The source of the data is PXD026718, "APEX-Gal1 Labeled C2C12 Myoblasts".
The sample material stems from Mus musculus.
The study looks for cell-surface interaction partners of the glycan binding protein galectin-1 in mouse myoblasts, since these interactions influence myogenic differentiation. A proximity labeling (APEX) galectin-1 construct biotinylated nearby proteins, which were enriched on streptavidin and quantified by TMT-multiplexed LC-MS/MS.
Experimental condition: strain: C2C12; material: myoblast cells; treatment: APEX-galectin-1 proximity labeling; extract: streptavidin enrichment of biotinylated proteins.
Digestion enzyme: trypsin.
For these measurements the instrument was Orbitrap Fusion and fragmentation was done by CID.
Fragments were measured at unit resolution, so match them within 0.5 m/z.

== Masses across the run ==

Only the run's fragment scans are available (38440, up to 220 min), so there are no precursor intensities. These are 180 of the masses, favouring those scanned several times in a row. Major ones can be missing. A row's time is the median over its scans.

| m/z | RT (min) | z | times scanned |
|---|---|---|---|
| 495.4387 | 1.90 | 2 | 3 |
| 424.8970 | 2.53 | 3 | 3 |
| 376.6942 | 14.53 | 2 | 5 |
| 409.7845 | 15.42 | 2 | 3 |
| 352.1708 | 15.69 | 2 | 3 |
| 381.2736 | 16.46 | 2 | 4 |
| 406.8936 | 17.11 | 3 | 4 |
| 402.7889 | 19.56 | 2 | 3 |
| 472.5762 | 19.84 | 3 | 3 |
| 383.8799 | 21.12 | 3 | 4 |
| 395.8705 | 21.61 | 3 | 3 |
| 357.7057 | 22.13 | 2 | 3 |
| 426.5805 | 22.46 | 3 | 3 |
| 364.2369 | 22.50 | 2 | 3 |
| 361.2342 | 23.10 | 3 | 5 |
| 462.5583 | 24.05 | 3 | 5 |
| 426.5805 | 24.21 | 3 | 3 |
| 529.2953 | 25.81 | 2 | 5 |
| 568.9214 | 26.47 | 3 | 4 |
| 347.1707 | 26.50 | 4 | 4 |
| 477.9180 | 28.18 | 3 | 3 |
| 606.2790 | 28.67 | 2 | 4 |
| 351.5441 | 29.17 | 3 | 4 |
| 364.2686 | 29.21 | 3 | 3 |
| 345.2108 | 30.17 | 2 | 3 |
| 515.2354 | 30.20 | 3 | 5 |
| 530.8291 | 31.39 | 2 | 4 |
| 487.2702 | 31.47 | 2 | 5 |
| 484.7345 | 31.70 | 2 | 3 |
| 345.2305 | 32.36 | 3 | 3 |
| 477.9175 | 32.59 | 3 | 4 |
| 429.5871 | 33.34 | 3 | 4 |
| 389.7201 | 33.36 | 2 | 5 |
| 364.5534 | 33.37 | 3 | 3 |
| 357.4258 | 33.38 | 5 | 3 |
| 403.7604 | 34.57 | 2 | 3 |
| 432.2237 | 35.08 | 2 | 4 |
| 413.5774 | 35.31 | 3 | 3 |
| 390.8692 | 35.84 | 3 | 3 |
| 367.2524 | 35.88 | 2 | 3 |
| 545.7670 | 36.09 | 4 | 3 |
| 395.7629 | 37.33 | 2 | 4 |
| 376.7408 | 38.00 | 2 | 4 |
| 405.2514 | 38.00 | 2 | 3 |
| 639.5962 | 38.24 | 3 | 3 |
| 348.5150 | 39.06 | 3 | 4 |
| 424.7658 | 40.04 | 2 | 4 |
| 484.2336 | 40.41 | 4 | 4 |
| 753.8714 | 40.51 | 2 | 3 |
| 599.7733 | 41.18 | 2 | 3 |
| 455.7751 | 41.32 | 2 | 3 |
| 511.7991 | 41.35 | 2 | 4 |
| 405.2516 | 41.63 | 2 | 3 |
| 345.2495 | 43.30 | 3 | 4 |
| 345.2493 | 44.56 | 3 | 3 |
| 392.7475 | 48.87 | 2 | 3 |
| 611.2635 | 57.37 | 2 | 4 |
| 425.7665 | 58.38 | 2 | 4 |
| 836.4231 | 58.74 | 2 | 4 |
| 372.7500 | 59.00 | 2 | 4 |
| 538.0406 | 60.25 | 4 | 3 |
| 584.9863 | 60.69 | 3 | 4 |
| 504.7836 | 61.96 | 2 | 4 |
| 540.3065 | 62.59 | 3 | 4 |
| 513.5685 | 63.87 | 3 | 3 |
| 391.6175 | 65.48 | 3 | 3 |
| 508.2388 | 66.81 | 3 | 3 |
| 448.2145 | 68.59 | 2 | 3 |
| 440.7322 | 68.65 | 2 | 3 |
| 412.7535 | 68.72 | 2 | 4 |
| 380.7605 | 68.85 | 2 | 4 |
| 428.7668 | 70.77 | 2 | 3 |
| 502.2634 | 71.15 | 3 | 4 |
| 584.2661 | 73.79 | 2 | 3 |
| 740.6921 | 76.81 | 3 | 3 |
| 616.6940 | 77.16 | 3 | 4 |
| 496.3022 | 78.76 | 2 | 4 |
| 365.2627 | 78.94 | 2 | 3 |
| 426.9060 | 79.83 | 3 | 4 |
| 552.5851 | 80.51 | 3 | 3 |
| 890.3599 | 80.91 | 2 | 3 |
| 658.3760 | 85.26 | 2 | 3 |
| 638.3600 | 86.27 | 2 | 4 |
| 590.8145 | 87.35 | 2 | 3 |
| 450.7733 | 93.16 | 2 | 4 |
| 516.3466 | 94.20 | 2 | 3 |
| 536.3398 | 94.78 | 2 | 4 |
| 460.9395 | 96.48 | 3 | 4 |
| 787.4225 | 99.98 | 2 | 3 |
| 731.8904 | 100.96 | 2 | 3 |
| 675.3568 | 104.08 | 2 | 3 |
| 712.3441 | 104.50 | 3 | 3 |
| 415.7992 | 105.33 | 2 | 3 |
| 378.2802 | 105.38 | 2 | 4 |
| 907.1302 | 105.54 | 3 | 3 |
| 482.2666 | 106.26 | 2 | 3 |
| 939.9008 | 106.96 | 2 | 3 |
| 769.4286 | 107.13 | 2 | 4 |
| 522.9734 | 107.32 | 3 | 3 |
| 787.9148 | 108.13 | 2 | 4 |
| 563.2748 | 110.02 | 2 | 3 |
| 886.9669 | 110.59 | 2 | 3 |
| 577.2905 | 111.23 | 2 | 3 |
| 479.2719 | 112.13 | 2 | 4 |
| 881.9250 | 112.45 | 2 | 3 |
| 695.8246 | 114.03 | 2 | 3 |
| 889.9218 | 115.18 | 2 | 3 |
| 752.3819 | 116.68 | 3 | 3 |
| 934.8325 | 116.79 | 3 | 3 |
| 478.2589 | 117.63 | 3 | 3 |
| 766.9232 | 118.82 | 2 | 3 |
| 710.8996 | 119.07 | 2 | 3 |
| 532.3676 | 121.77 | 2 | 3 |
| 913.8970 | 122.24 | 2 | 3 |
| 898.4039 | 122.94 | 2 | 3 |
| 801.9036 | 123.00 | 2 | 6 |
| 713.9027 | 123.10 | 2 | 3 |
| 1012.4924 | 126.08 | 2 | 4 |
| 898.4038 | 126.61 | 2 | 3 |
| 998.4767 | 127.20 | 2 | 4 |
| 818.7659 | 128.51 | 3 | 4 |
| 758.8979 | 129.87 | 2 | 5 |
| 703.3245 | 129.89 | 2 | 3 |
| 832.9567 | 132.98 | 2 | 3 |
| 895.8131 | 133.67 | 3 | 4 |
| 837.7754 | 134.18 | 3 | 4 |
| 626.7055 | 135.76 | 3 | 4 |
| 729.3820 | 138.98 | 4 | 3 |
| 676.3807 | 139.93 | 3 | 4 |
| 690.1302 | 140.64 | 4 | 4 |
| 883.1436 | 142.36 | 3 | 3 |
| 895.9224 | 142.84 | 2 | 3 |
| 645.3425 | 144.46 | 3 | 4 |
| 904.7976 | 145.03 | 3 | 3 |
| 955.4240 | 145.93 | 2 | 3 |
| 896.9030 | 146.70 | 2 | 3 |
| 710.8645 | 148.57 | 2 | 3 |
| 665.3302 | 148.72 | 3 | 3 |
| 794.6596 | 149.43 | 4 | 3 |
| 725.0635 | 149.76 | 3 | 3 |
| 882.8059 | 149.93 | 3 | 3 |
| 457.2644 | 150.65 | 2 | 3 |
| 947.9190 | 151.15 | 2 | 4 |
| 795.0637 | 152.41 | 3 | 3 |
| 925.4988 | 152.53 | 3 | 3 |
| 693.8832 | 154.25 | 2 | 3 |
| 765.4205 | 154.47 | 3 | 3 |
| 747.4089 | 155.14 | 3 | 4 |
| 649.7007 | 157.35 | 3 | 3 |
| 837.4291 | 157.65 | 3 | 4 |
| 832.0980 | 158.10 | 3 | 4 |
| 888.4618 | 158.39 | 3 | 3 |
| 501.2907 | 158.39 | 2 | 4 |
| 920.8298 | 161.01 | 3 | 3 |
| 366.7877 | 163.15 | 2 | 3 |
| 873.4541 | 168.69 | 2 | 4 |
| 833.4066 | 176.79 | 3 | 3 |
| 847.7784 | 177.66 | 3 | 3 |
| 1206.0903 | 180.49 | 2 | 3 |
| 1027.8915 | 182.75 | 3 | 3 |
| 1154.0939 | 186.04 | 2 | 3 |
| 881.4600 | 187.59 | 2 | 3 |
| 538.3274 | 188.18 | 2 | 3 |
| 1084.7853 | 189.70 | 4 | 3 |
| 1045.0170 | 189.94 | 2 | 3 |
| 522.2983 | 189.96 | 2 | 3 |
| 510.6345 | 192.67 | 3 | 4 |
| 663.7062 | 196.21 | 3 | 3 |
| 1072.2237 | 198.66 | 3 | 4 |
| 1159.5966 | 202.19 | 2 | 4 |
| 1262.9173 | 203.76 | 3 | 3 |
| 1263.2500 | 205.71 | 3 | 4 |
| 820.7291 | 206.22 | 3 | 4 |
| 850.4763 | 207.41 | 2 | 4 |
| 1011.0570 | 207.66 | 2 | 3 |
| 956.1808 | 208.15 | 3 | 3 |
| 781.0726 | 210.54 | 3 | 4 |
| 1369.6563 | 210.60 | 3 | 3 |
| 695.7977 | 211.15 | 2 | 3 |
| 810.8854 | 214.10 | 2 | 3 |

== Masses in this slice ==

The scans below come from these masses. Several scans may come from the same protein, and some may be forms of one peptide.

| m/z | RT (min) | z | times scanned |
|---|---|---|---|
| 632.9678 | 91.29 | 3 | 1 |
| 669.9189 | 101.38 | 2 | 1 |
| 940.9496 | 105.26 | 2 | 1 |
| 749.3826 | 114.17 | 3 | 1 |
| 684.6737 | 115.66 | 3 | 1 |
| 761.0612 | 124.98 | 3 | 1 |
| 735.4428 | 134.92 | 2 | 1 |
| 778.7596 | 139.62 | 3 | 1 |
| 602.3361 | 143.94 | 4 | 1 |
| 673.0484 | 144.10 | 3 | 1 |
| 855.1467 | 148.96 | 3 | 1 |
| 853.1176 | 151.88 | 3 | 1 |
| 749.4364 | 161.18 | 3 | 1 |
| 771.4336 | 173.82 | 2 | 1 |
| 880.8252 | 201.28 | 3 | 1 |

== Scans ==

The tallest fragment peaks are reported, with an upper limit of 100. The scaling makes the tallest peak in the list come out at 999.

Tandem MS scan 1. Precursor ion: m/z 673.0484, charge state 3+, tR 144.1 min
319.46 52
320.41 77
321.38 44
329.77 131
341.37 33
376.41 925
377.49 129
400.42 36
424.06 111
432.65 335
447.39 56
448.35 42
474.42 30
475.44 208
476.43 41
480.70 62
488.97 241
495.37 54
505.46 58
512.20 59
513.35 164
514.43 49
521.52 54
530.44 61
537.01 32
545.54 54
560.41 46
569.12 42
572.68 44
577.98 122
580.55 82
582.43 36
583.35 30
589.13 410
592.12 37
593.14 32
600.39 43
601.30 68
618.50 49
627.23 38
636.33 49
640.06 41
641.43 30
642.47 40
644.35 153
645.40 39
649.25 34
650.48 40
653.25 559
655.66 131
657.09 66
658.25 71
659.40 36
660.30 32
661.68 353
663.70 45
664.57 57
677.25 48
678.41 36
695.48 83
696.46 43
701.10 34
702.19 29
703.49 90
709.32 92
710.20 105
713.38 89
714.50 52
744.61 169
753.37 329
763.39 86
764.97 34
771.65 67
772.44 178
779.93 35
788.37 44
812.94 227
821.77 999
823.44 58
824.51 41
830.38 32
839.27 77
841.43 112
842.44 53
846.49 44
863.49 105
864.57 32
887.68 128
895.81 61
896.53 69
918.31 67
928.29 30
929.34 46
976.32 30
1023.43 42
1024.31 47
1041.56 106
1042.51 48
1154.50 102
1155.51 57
Peak labels: 376.41 = y1 +K[+229.1629], 475.44 = y2 +V, 703.49 = y4 +NN, 863.49 = y5 +C[+57.0215], 432.65 = y5^2+, 488.97 = y6^2+ +I, 589.13 = y8^2+ +SL, 653.25 = y9^2+ +Q, 709.32 = y10^2+ +I, 753.37 = y11^2+ +S, 513.35 = b5, 600.39 = b6 +S, 713.38 = b7 +I, 841.43 = b8 +Q, 1041.56 = b10 +SL, 1154.50 = b11 +I, 577.98 = b11^2+, 821.77 = b15^2+, 695.48 = b7-18, 377.49 = y1 M+1, 476.43 = y2 M+1, 514.43 = b5 M+1, 714.50 = b7 M+1, 842.44 = b8 M+1, 864.57 = y5 M+1, 1042.51 = b10 M+1, 1155.51 = b11 M+1
Assignment: IINTASIQSLIC[+57.0215]NNVK[+229.1629]
Certainty: firm, 99%
Source protein: Prostaglandin G/H synthase 2 (Ptgs2, Q05769)

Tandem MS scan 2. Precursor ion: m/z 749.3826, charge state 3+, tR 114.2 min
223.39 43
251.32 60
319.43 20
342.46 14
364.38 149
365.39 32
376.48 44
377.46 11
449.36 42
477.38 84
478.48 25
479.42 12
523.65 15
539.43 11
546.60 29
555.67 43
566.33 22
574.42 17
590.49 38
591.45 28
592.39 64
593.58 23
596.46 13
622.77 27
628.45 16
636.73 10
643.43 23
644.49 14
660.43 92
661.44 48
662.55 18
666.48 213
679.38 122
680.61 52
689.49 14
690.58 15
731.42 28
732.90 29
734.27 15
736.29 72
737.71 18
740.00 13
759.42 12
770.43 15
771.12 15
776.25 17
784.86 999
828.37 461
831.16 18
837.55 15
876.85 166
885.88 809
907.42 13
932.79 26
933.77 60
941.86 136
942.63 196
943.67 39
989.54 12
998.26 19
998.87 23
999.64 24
Peak labels: 376.48 = y1 +K[+229.1629], 555.67 = y7^2+, 784.86 = y11^2+, 828.37 = y12^2+ +S, 885.88 = y13^2+ +D, 941.86 = y14^2+ +I, 998.87 = y15^2+ +L, 666.48 = y15^3+, 251.32 = b2 +SY, 364.38 = b3 +L, 477.38 = b4 +I, 592.39 = b5 +D, 679.38 = b6 +S, 876.85 = y13-18^2+, 365.39 = b3 M+1, 377.46 = y1 M+1, 478.48 = b4 M+1, 593.58 = b5 M+1
Assignment: SYLIDSPPTYNVHYGYK[+229.1629]
Certainty: firm, 99%
Source protein: Prostaglandin G/H synthase 2 (Ptgs2, Q05769)

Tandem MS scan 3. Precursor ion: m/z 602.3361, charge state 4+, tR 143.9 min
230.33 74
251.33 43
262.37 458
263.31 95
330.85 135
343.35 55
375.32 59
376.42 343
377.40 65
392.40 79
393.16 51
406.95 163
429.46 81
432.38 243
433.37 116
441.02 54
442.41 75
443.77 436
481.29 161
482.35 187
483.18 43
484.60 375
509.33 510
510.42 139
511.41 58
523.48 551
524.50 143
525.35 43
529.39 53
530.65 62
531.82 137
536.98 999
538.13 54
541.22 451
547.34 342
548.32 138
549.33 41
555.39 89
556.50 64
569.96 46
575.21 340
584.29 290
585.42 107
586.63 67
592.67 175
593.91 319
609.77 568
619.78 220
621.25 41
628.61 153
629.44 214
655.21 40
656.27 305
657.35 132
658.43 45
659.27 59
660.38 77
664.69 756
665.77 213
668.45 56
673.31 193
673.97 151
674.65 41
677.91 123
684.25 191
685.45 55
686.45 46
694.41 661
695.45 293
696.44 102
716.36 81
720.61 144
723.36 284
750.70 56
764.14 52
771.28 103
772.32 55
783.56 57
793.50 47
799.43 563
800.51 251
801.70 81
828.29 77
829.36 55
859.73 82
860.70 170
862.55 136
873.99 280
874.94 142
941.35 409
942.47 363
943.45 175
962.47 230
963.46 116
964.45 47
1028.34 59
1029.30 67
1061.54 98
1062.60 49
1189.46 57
Peak labels: 376.42 = y1 +K[+229.1629], 523.48 = y2 +F, 262.37 = y2^2+, 660.38 = y3 +H, 330.85 = y3^2+, 484.60 = y6^2+ +SGY, 609.77 = y8^2+ +HL, 673.31 = y9^2+ +Q, 723.36 = y10^2+ +V, 536.98 = y11^3+ +Y, 575.21 = y12^3+ +D, 343.35 = b1 +[+229.1629]-I, 442.41 = b2 +V, 555.39 = b3 +I, 799.43 = b5 +ED, 962.47 = b6 +Y, 1061.54 = b7 +V, 720.61 = b10^2+ +QHL, 764.14 = b11^2+ +S, 873.99 = b13^2+ +GY, 677.91 = b15^3+ +HF, 377.40 = y1 M+1, 524.50 = y2 M+1, 800.51 = b5 M+1, 963.46 = b6 M+1
Assignment: [+229.1629]-IVIEDYVQHLSGYHFK[+229.1629]
Certainty: firm, 99%
Source protein: Prostaglandin G/H synthase 2 (Ptgs2, Q05769)

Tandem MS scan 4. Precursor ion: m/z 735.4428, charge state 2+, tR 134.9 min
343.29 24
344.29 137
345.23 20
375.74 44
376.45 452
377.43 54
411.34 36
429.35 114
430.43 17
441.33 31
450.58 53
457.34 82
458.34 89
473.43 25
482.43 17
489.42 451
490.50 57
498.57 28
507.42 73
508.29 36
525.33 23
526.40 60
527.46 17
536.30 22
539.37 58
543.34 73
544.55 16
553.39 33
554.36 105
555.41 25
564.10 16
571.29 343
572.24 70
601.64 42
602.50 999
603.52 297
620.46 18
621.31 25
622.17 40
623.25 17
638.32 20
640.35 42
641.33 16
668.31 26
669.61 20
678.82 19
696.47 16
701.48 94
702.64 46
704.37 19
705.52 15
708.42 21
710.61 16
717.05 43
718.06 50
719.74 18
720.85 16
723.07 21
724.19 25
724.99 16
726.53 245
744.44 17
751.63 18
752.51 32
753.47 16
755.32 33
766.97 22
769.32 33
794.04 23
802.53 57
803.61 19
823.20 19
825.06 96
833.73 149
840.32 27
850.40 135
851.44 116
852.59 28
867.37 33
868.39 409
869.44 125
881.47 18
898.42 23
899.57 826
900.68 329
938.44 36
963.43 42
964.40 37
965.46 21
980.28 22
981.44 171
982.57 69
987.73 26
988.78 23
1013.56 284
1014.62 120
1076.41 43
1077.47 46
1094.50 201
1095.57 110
Peak labels: 376.45 = y1 +K[+229.1629], 489.42 = y2 +I, 602.50 = y3 +L, 701.48 = y4 +V, 802.53 = y5 +T, 899.57 = y6 +P, 1013.56 = y7 +N, 344.29 = b3 +LDD, 457.34 = b4 +I, 571.29 = b5 +N, 668.31 = b6 +P, 769.32 = b7 +T, 868.39 = b8 +V, 981.44 = b9 +L, 1094.50 = b10 +I, 553.39 = b5-18, 554.36 = b5-17, 850.40 = b8-18, 963.43 = b9-18, 429.35 = a4, 726.53 = precursor-18^2+, 377.43 = y1 M+1, 490.50 = y2 M+1, 555.41 = b5-17 M+1, 572.24 = b5 M+1, 603.52 = y3 M+1, 702.64 = y4 M+1, 803.61 = y5 M+1, 869.44 = b8 M+1, 900.68 = y6 M+1, 982.57 = b9 M+1, 1014.62 = y7 M+1, 1095.57 = b10 M+1
Assignment: LDDINPTVLIK[+229.1629]
Certainty: firm, 99%
Source protein: Prostaglandin G/H synthase 2 (Ptgs2, Q05769)

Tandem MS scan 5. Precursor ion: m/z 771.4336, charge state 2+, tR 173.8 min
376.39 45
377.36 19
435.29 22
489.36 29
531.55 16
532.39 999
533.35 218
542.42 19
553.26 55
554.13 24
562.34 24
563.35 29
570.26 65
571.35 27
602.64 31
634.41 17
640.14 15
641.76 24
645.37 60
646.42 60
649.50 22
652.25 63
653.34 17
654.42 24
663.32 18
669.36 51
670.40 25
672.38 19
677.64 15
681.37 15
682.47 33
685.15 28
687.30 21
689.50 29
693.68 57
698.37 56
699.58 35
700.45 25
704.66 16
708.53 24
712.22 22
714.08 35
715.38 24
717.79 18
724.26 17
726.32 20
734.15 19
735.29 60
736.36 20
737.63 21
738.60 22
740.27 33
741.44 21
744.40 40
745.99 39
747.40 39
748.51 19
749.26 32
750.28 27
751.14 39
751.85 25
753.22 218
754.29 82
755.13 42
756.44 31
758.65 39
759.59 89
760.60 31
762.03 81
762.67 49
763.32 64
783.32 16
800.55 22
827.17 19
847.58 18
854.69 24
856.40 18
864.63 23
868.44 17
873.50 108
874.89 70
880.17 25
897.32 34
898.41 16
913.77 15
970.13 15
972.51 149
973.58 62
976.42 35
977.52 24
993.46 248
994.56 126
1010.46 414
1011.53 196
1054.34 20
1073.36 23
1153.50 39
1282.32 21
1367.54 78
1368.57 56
Peak labels: 435.29 = y3 +FLR, 532.39 = y4 +P, 645.37 = y5 +I, 759.59 = y6 +N, 873.50 = y7 +N, 972.51 = y8 +V, 570.26 = b5, 669.36 = b6 +V, 1010.46 = b9 +NNI, 553.26 = b5-17, 652.25 = b6-17, 993.46 = b9-17, 533.35 = y4 M+1, 554.13 = b5-17 M+1, 571.35 = b5 M+1, 653.34 = b6-17 M+1, 670.40 = b6 M+1, 760.60 = y6 M+1, 973.58 = y8 M+1, 994.56 = b9-17 M+1, 1011.53 = b9 M+1
Assignment: GVWNIVNNIPFLR
Certainty: firm, 99%
Source protein: Prostaglandin G/H synthase 2 (Ptgs2, Q05769)

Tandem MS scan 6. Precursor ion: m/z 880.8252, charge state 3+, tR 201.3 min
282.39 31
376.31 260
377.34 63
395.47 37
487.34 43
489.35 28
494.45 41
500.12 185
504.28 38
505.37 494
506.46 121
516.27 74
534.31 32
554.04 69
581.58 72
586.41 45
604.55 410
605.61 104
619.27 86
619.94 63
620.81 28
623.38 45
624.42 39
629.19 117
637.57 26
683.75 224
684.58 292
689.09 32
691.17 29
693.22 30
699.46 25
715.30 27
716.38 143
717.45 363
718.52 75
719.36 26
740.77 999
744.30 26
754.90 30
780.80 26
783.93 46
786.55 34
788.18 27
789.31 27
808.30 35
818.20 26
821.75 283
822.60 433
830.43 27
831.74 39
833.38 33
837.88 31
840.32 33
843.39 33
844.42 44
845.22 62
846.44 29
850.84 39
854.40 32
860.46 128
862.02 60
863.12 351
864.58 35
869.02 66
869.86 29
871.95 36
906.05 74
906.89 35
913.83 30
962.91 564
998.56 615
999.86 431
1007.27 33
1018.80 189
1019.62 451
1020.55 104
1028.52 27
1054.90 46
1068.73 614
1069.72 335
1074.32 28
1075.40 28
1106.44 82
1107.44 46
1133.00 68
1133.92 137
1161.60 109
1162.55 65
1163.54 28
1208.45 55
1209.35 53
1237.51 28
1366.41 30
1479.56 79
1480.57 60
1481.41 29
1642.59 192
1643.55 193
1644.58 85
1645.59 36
Peak labels: 376.31 = y1 +K[+229.1629], 505.37 = y2 +E, 604.55 = y3 +V, 717.45 = y4 +L, 830.43 = y5 +L, 998.56 = y7 +PA, 500.12 = y7^2+, 1161.60 = y8 +Y, 1106.44 = b8, 1237.51 = b9 +M, 619.27 = b9^2+, 683.75 = b10^2+ +E, 740.77 = b11^2+ +L, 1642.59 = b12 +Y, 821.75 = b12^2+, 906.05 = b14^2+ +PA, 962.91 = b15^2+ +L, 1018.80 = b16^2+ +L, 1068.73 = b17^2+ +V, 487.34 = y2-18, 586.41 = y3-18, 699.46 = y4-18, 629.19 = y9-18^2+, 377.34 = y1 M+1, 506.46 = y2 M+1, 605.61 = y3 M+1, 718.52 = y4 M+1, 1107.44 = b8 M+1, 1162.55 = y8 M+1, 1643.55 = b12 M+1
Assignment: [+229.1629]-ALYSDIDVMELYPALLVEK[+229.1629]
Certainty: firm, 99%
Source protein: Prostaglandin G/H synthase 2 (Ptgs2, Q05769)

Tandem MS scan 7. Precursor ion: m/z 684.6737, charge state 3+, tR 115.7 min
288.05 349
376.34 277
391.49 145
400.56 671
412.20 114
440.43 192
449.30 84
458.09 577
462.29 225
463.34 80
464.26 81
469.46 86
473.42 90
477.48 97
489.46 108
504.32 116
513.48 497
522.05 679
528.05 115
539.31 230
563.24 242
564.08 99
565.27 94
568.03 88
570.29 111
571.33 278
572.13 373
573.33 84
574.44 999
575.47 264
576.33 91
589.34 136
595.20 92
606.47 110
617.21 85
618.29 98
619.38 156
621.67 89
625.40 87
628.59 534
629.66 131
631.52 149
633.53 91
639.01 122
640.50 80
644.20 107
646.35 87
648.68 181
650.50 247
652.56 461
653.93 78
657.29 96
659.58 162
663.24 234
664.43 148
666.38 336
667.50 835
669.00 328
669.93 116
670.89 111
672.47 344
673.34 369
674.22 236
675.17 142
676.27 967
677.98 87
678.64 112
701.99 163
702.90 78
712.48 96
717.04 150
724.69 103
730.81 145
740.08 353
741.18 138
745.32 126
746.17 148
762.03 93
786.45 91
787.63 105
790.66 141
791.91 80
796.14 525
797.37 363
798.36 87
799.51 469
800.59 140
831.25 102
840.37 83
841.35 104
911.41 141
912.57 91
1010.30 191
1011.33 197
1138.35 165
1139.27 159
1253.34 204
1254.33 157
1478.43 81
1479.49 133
Peak labels: 376.34 = y1 +K[+229.1629], 477.48 = y2 +T, 574.44 = y3 +P, 799.51 = y5 +PQ, 400.56 = y5^2+, 458.09 = y6^2+ +D, 522.05 = y7^2+ +Q, 571.33 = y8^2+ +V, 628.59 = y9^2+ +N, 701.99 = y10^2+ +F, 796.14 = y12^2+ +TS, 462.29 = b4, 563.24 = b5 +T, 911.41 = b8 +SFN, 676.27 = b12^2+, 740.08 = b13^2+ +Q, 463.34 = b4 M+1, 564.08 = b5 M+1, 575.47 = y3 M+1, 800.59 = y5 M+1, 912.57 = b8 M+1
Assignment: GC[+57.0215]PFTSFNVQDPQPTK[+229.1629]
Certainty: firm, 99%
Source protein: Prostaglandin G/H synthase 2 (Ptgs2, Q05769)

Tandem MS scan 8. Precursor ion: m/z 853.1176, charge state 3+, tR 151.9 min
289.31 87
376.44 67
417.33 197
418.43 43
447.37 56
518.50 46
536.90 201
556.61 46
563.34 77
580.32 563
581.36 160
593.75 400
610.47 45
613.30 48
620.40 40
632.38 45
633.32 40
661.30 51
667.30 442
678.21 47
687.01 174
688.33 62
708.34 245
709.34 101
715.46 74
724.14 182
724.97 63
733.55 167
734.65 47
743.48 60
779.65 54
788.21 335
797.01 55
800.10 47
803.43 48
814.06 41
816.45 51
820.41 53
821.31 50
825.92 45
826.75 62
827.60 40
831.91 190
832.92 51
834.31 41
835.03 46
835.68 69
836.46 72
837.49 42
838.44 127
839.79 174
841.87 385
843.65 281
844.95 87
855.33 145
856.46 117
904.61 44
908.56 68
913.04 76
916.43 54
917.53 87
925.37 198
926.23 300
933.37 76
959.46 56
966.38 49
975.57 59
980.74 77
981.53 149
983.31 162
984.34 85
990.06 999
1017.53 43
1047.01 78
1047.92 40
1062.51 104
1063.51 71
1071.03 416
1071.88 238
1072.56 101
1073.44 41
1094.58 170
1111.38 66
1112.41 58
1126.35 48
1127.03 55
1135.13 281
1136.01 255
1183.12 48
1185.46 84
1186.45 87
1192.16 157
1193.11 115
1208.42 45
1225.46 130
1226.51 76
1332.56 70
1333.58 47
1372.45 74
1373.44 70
Peak labels: 289.31 = y2 +NR, 417.33 = y3 +Q, 580.32 = y4 +Y, 708.34 = y5 +Q, 855.33 = y6 +F, 983.31 = y7 +Q, 1225.46 = y9 +NQ, 613.30 = y9^2+, 687.01 = y10^2+ +F, 743.48 = y11^2+ +L, 800.10 = y12^2+ +L, 913.04 = y14^2+ +PE, 733.55 = b4, 959.46 = b6 +PE, 1072.56 = b7 +L, 536.90 = b7^2+, 593.75 = b8^2+ +L, 667.30 = b9^2+ +F, 724.14 = b10^2+ +N, 788.21 = b11^2+ +Q, 925.37 = b13^2+ +QF, 1071.03 = b15^2+ +QY, 1135.13 = b16^2+ +Q, 1192.16 = b17^2+ +N, 563.34 = y4-17, 838.44 = y6-17, 1094.58 = y8-17, 418.43 = y3 M+1, 581.36 = y4 M+1, 709.34 = y5 M+1, 734.65 = b4 M+1, 984.34 = y7 M+1, 1073.44 = b7 M+1, 1226.51 = y9 M+1
Assignment: LK[+229.1629]FDPELLFNQQFQYQNR
Certainty: firm, 99%
Source protein: Prostaglandin G/H synthase 2 (Ptgs2, Q05769)

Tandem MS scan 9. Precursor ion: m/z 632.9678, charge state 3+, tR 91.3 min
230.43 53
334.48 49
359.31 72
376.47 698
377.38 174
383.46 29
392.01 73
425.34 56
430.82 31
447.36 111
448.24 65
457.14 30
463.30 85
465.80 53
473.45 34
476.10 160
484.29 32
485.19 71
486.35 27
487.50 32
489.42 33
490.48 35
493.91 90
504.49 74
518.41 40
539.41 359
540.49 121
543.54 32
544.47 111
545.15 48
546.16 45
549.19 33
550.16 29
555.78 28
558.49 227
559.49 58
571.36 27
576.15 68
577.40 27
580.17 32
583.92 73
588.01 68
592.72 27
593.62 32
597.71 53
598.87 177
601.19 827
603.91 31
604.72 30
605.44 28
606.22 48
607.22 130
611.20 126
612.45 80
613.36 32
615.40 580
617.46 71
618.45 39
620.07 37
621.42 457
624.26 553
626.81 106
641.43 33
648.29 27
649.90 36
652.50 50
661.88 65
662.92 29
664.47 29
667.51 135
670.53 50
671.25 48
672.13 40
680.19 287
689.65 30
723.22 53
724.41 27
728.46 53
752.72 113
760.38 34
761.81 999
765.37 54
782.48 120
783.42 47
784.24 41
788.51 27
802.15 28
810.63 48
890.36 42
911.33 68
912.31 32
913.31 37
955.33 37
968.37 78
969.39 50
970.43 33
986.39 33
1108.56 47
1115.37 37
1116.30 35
Peak labels: 376.47 = y1 +K[+229.1629], 539.41 = y2 +Y, 667.51 = y3 +Q, 782.48 = y4 +D, 493.91 = y6^2+ +GF, 544.47 = y7^2+ +T, 968.37 = b7, 558.49 = b8^2+ +F, 680.19 = b10^2+ +DQ, 761.81 = b11^2+ +Y, 447.36 = b6-18^2+, 377.38 = y1 M+1, 540.49 = y2 M+1, 783.42 = y4 M+1, 969.39 = b7 M+1
Assignment: [+229.1629]-GEC[+57.0215]M[+15.9949]STGFDQYK[+229.1629]
Certainty: firm, 99%
Source protein: Prostaglandin G/H synthase 2 (Ptgs2, Q05769)

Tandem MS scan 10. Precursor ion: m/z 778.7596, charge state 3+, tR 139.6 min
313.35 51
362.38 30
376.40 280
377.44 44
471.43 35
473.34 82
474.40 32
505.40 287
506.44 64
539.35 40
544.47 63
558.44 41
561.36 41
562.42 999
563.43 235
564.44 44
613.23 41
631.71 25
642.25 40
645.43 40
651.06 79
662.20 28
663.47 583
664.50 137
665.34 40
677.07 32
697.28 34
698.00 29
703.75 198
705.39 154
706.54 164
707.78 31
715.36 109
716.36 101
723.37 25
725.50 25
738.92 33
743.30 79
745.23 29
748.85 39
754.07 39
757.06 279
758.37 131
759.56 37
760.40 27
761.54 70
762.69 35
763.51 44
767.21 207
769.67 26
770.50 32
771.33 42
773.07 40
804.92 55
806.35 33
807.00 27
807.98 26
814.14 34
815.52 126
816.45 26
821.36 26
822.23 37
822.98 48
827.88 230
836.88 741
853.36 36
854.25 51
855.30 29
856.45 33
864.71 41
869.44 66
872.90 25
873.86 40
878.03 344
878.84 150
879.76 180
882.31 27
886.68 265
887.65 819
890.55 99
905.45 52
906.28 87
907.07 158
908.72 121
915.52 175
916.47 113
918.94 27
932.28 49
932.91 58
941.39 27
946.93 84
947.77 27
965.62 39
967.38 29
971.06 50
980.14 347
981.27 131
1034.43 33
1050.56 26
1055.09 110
Peak labels: 376.40 = y1 +K[+229.1629], 505.40 = y2 +E, 562.42 = y3 +G, 663.47 = y4 +T, 767.21 = y11^2+, 815.52 = y12^2+ +P, 705.39 = b4, 965.62 = b6 +PY, 715.36 = b10^2+, 836.88 = b12^2+ +EL, 915.52 = b14^2+ +TG, 980.14 = b15^2+ +E, 645.43 = y4-18, 706.54 = b10-18^2+, 878.03 = b13-18^2+, 377.44 = y1 M+1, 506.44 = y2 M+1, 563.43 = y3 M+1, 664.50 = y4 M+1
Assignment: FSLK[+229.1629]PYTSFEELTGEK[+229.1629]
Certainty: firm, 99%
Source protein: Prostaglandin G/H synthase 2 (Ptgs2, Q05769)

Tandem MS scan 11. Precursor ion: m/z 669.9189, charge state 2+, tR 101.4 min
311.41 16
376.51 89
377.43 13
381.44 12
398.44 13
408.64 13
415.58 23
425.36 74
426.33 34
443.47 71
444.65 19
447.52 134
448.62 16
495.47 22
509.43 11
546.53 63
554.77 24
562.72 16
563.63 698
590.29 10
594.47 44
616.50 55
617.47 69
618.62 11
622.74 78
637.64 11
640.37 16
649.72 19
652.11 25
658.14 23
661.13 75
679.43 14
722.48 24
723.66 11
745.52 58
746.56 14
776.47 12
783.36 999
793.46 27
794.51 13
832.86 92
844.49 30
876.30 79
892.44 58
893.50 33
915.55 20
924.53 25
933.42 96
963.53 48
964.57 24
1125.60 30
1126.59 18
Peak labels: 376.51 = y1 +K[+229.1629], 447.52 = y2 +A, 546.53 = y3 +V, 617.47 = y4 +A, 745.52 = y5 +Q, 844.49 = y6 +V, 563.63 = y9^2+ +PIA, 495.47 = b5, 594.47 = b6 +V, 722.48 = b7 +Q, 793.46 = b8 +A, 892.44 = b9 +V, 963.53 = b10 +A, 661.13 = precursor-18^2+, 377.43 = y1 M+1, 448.62 = y2 M+1, 618.62 = y4 M+1, 723.66 = b7 M+1, 746.56 = y5 M+1, 794.51 = b8 M+1, 893.50 = b9 M+1, 964.57 = b10 M+1
Assignment: NVPIAVQAVAK[+229.1629]
Certainty: firm, 99%
Source protein: Prostaglandin G/H synthase 2 (Ptgs2, Q05769)

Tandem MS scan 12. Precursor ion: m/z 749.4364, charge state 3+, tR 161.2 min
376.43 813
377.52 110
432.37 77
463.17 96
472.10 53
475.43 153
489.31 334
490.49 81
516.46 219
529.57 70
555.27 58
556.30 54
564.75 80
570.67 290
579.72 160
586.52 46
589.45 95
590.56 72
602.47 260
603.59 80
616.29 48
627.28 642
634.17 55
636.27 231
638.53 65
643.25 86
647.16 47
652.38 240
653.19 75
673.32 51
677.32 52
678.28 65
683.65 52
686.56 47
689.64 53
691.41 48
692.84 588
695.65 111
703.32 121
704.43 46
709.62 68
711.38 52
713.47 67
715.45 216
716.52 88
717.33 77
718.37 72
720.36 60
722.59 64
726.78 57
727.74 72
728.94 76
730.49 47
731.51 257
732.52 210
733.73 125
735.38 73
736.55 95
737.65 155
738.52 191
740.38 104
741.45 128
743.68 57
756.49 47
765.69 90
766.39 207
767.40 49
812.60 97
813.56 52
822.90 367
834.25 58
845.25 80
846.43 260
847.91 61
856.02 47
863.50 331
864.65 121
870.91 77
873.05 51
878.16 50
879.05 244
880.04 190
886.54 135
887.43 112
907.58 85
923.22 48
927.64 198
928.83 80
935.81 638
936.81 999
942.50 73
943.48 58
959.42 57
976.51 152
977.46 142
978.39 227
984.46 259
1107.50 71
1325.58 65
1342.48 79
Relative to scan 1, the neutral mass is about 229.16 Da heavier. Shared peaks include that scan's y1, y2, y4, y5 and y10^2+. Moved by the same mass, divided by the ion's charge: that scan's b11^2+ to 692.84.
Peak labels: 376.43 = y1 +K[+229.1629], 475.43 = y2 +V, 589.45 = y3 +N, 703.32 = y4 +N, 863.50 = y5 +C[+57.0215], 976.51 = y6 +I, 709.62 = y10^2+, 579.72 = b9^2+, 636.27 = b10^2+ +L, 692.84 = b11^2+ +I, 886.54 = b14^2+ +C[+57.0215]NN, 935.81 = b15^2+ +V, 686.56 = y4-17, 812.60 = b6-17, 627.28 = b10-18^2+, 570.67 = b3 or b9-18^2+, 377.52 = y1 M+1, 704.43 = y4 M+1, 813.56 = b6-17 M+1, 864.65 = y5 M+1
Assignment: [+229.1629]-IINTASIQSLIC[+57.0215]NNVK[+229.1629]
Certainty: firm, 99%
Source protein: Prostaglandin G/H synthase 2 (Ptgs2, Q05769)

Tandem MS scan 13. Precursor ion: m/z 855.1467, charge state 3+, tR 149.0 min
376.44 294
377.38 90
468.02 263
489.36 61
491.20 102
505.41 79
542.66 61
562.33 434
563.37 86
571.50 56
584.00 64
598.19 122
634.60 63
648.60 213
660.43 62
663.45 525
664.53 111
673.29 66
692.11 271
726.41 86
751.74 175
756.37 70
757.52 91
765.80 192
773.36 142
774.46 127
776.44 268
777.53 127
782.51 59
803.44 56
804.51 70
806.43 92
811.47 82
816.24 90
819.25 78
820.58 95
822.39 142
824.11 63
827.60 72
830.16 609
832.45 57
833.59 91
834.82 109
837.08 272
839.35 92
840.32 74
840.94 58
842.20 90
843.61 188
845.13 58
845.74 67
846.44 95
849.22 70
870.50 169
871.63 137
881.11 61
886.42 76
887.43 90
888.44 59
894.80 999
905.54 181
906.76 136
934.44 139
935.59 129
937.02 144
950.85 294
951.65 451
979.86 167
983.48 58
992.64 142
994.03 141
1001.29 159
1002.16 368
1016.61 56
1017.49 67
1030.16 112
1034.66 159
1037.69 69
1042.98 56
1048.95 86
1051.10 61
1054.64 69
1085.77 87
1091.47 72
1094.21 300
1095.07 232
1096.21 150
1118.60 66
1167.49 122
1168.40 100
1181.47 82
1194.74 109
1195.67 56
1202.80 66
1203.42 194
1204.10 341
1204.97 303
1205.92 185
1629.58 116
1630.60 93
Relative to scan 10, the neutral mass is about 229.16 Da heavier. The peaks in common include that scan's y1, y2, y3 and y4. Moved by the same mass, divided by the ion's charge: that scan's b6 to 1194.74, b10^2+ to 830.16, b14^2+ to 1030.16.
Peak labels: 376.44 = y1 +K[+229.1629], 505.41 = y2 +E, 562.33 = y3 +G, 663.45 = y4 +T, 776.44 = y5 +L, 905.54 = y6 +E, 1034.66 = y7 +E, 994.03 = y13^2+, 1094.21 = y15^2+ +SL, 468.02 = b4^2+, 1194.74 = b6 +PY, 598.19 = b6^2+, 648.60 = b7^2+ +T, 692.11 = b8^2+ +S, 765.80 = b9^2+ +F, 830.16 = b10^2+ +E, 894.80 = b11^2+ +E, 1030.16 = b14^2+ +LTG, 1016.61 = y7-18, 1017.49 = y7-17, 806.43 = y12-18^2+, 992.64 = b13-18^2+, 849.22 = precursor-18^3+, 377.38 = y1 M+1, 563.37 = y3 M+1, 664.53 = y4 M+1, 777.53 = y5 M+1, 1195.67 = b6 M+1
Assignment: [+229.1629]-FSLK[+229.1629]PYTSFEELTGEK[+229.1629]
Certainty: firm, 99%
Source protein: Prostaglandin G/H synthase 2 (Ptgs2, Q05769)

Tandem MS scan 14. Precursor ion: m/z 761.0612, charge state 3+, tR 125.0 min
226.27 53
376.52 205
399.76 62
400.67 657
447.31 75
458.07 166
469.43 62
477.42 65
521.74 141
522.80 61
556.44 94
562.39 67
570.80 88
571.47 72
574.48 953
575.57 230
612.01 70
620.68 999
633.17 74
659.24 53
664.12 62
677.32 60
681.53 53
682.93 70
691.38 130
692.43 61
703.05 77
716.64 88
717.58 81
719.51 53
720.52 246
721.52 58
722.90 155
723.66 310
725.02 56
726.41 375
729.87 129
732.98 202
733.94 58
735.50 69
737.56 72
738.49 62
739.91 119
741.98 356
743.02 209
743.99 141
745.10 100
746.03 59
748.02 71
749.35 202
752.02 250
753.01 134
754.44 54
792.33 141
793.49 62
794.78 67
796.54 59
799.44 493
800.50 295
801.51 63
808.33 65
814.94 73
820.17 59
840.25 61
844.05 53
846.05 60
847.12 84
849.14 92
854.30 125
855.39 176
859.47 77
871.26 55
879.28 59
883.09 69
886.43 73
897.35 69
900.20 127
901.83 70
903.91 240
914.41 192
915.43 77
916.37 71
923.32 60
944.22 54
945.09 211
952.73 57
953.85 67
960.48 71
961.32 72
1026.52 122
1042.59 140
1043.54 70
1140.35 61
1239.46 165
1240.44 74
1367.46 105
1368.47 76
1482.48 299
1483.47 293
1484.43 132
Against scan 7, this peptide measures about 229.16 Da heavier. Recurring here: that scan's y2, y3, y5, y5^2+, y7^2+ and y8^2+. Shifted by that mass, divided by the ion's charge: scan 7's b4 to 691.38, b5 to 792.33, b8 to 1140.35, b13^2+ to 854.30.
Peak labels: 477.42 = y2 +TK[+229.1629], 574.48 = y3 +P, 799.44 = y5 +PQ, 400.67 = y5^2+, 914.41 = y6 +D, 1042.59 = y7 +Q, 521.74 = y7^2+, 571.47 = y8^2+ +V, 447.31 = b2 +[+229.1629]-GC[+57.0215], 691.38 = b4 +PF, 792.33 = b5 +T, 879.28 = b6 +S, 1026.52 = b7 +F, 1140.35 = b8 +N, 570.80 = b8^2+, 1239.46 = b9 +V, 620.68 = b9^2+, 1367.46 = b10 +Q, 1482.48 = b11 +D, 741.98 = b11^2+, 854.30 = b13^2+ +PQ, 556.44 = y3-18, 732.98 = b11-18^2+, 575.57 = y3 M+1, 692.43 = b4 M+1, 793.49 = b5 M+1, 800.50 = y5 M+1, 915.43 = y6 M+1, 1043.54 = y7 M+1, 1240.44 = b9 M+1, 1368.47 = b10 M+1, 1483.47 = b11 M+1
Assignment: [+229.1629]-GC[+57.0215]PFTSFNVQDPQPTK[+229.1629]
Certainty: firm, 99%
Source protein: Prostaglandin G/H synthase 2 (Ptgs2, Q05769)

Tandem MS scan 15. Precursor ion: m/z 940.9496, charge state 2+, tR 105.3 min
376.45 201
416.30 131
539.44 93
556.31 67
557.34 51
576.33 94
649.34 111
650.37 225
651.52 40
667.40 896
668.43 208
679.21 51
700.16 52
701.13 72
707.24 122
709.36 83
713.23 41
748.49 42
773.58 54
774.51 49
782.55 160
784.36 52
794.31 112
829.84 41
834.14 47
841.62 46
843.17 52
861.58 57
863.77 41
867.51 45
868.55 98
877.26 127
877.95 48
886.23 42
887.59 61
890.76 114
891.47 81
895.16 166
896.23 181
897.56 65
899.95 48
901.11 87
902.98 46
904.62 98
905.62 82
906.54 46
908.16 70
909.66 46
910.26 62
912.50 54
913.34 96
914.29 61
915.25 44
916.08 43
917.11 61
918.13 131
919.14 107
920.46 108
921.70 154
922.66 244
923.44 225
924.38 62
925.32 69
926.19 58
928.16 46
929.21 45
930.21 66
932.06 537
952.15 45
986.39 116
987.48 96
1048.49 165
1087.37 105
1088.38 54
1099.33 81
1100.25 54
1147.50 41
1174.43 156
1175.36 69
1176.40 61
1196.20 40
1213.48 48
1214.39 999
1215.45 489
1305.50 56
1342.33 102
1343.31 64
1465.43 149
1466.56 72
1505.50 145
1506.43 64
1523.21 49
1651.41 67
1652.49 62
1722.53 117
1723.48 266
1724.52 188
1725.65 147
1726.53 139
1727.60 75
Relative to scan 9, this peptide measures about 16.00 Da lighter. The peaks in common include that scan's y2, y3 and y4. Moved by the same mass: that scan's b7 to 952.15.
Peak labels: 539.44 = y2 +YK[+229.1629], 667.40 = y3 +Q, 782.55 = y4 +D, 986.39 = y6 +GF, 1087.37 = y7 +T, 1174.43 = y8 +S, 1305.50 = y9 +M, 1465.43 = y10 +C[+57.0215], 416.30 = b2 +[+229.1629]-GE, 576.33 = b3 +C[+57.0215], 707.24 = b4 +M, 794.31 = b5 +S, 895.16 = b6 +T, 952.15 = b7 +G, 1099.33 = b8 +F, 1214.39 = b9 +D, 1342.33 = b10 +Q, 1505.50 = b11 +Y, 649.34 = y3-18, 650.37 = y3-17, 912.50 = y5-17, 877.26 = b6-18, 679.21 = a4, 932.06 = precursor-18^2+, 651.52 = y3-17 M+1, 668.43 = y3 M+1, 1088.38 = y7 M+1, 1100.25 = b8 M+1, 1175.36 = y8 M+1, 1215.45 = b9 M+1, 1343.31 = b10 M+1, 1466.56 = y10 M+1, 1506.43 = b11 M+1
Assignment: [+229.1629]-GEC[+57.0215]MSTGFDQYK[+229.1629]
Certainty: firm, 99%
Source protein: Prostaglandin G/H synthase 2 (Ptgs2, Q05769)

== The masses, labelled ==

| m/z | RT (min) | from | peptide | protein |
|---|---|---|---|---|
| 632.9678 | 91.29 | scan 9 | [+229.1629]-GEC[+57.0215]M[+15.9949]STGFDQYK[+229.1629] | Ptgs2 |
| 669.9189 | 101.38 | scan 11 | NVPIAVQAVAK[+229.1629] | Ptgs2 |
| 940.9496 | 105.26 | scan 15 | [+229.1629]-GEC[+57.0215]MSTGFDQYK[+229.1629] | Ptgs2 |
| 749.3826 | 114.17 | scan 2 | SYLIDSPPTYNVHYGYK[+229.1629] | Ptgs2 |
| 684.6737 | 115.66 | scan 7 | GC[+57.0215]PFTSFNVQDPQPTK[+229.1629] | Ptgs2 |
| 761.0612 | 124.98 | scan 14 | [+229.1629]-GC[+57.0215]PFTSFNVQDPQPTK[+229.1629] | Ptgs2 |
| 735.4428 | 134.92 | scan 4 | LDDINPTVLIK[+229.1629] | Ptgs2 |
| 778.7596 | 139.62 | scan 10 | FSLK[+229.1629]PYTSFEELTGEK[+229.1629] | Ptgs2 |
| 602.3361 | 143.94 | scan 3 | [+229.1629]-IVIEDYVQHLSGYHFK[+229.1629] | Ptgs2 |
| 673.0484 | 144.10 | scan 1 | IINTASIQSLIC[+57.0215]NNVK[+229.1629] | Ptgs2 |
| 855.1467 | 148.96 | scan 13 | [+229.1629]-FSLK[+229.1629]PYTSFEELTGEK[+229.1629] | Ptgs2 |
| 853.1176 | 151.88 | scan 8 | LK[+229.1629]FDPELLFNQQFQYQNR | Ptgs2 |
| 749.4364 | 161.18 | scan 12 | [+229.1629]-IINTASIQSLIC[+57.0215]NNVK[+229.1629] | Ptgs2 |
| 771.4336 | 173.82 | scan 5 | GVWNIVNNIPFLR | Ptgs2 |
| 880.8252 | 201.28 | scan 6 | [+229.1629]-ALYSDIDVMELYPALLVEK[+229.1629] | Ptgs2 |

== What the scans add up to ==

- Scans 1, 2, 3, 4, 5, 6, 7, 8, 9, 10, 11, 12, 13, 14 and 15: 11 peptides of Prostaglandin G/H synthase 2 (Ptgs2, Q05769). These scans cover residues 30-41, 83-95, 107-123, 329-362, 425-435, 456-471, 479-497, 544-575 and 588-598 of its 604 residues.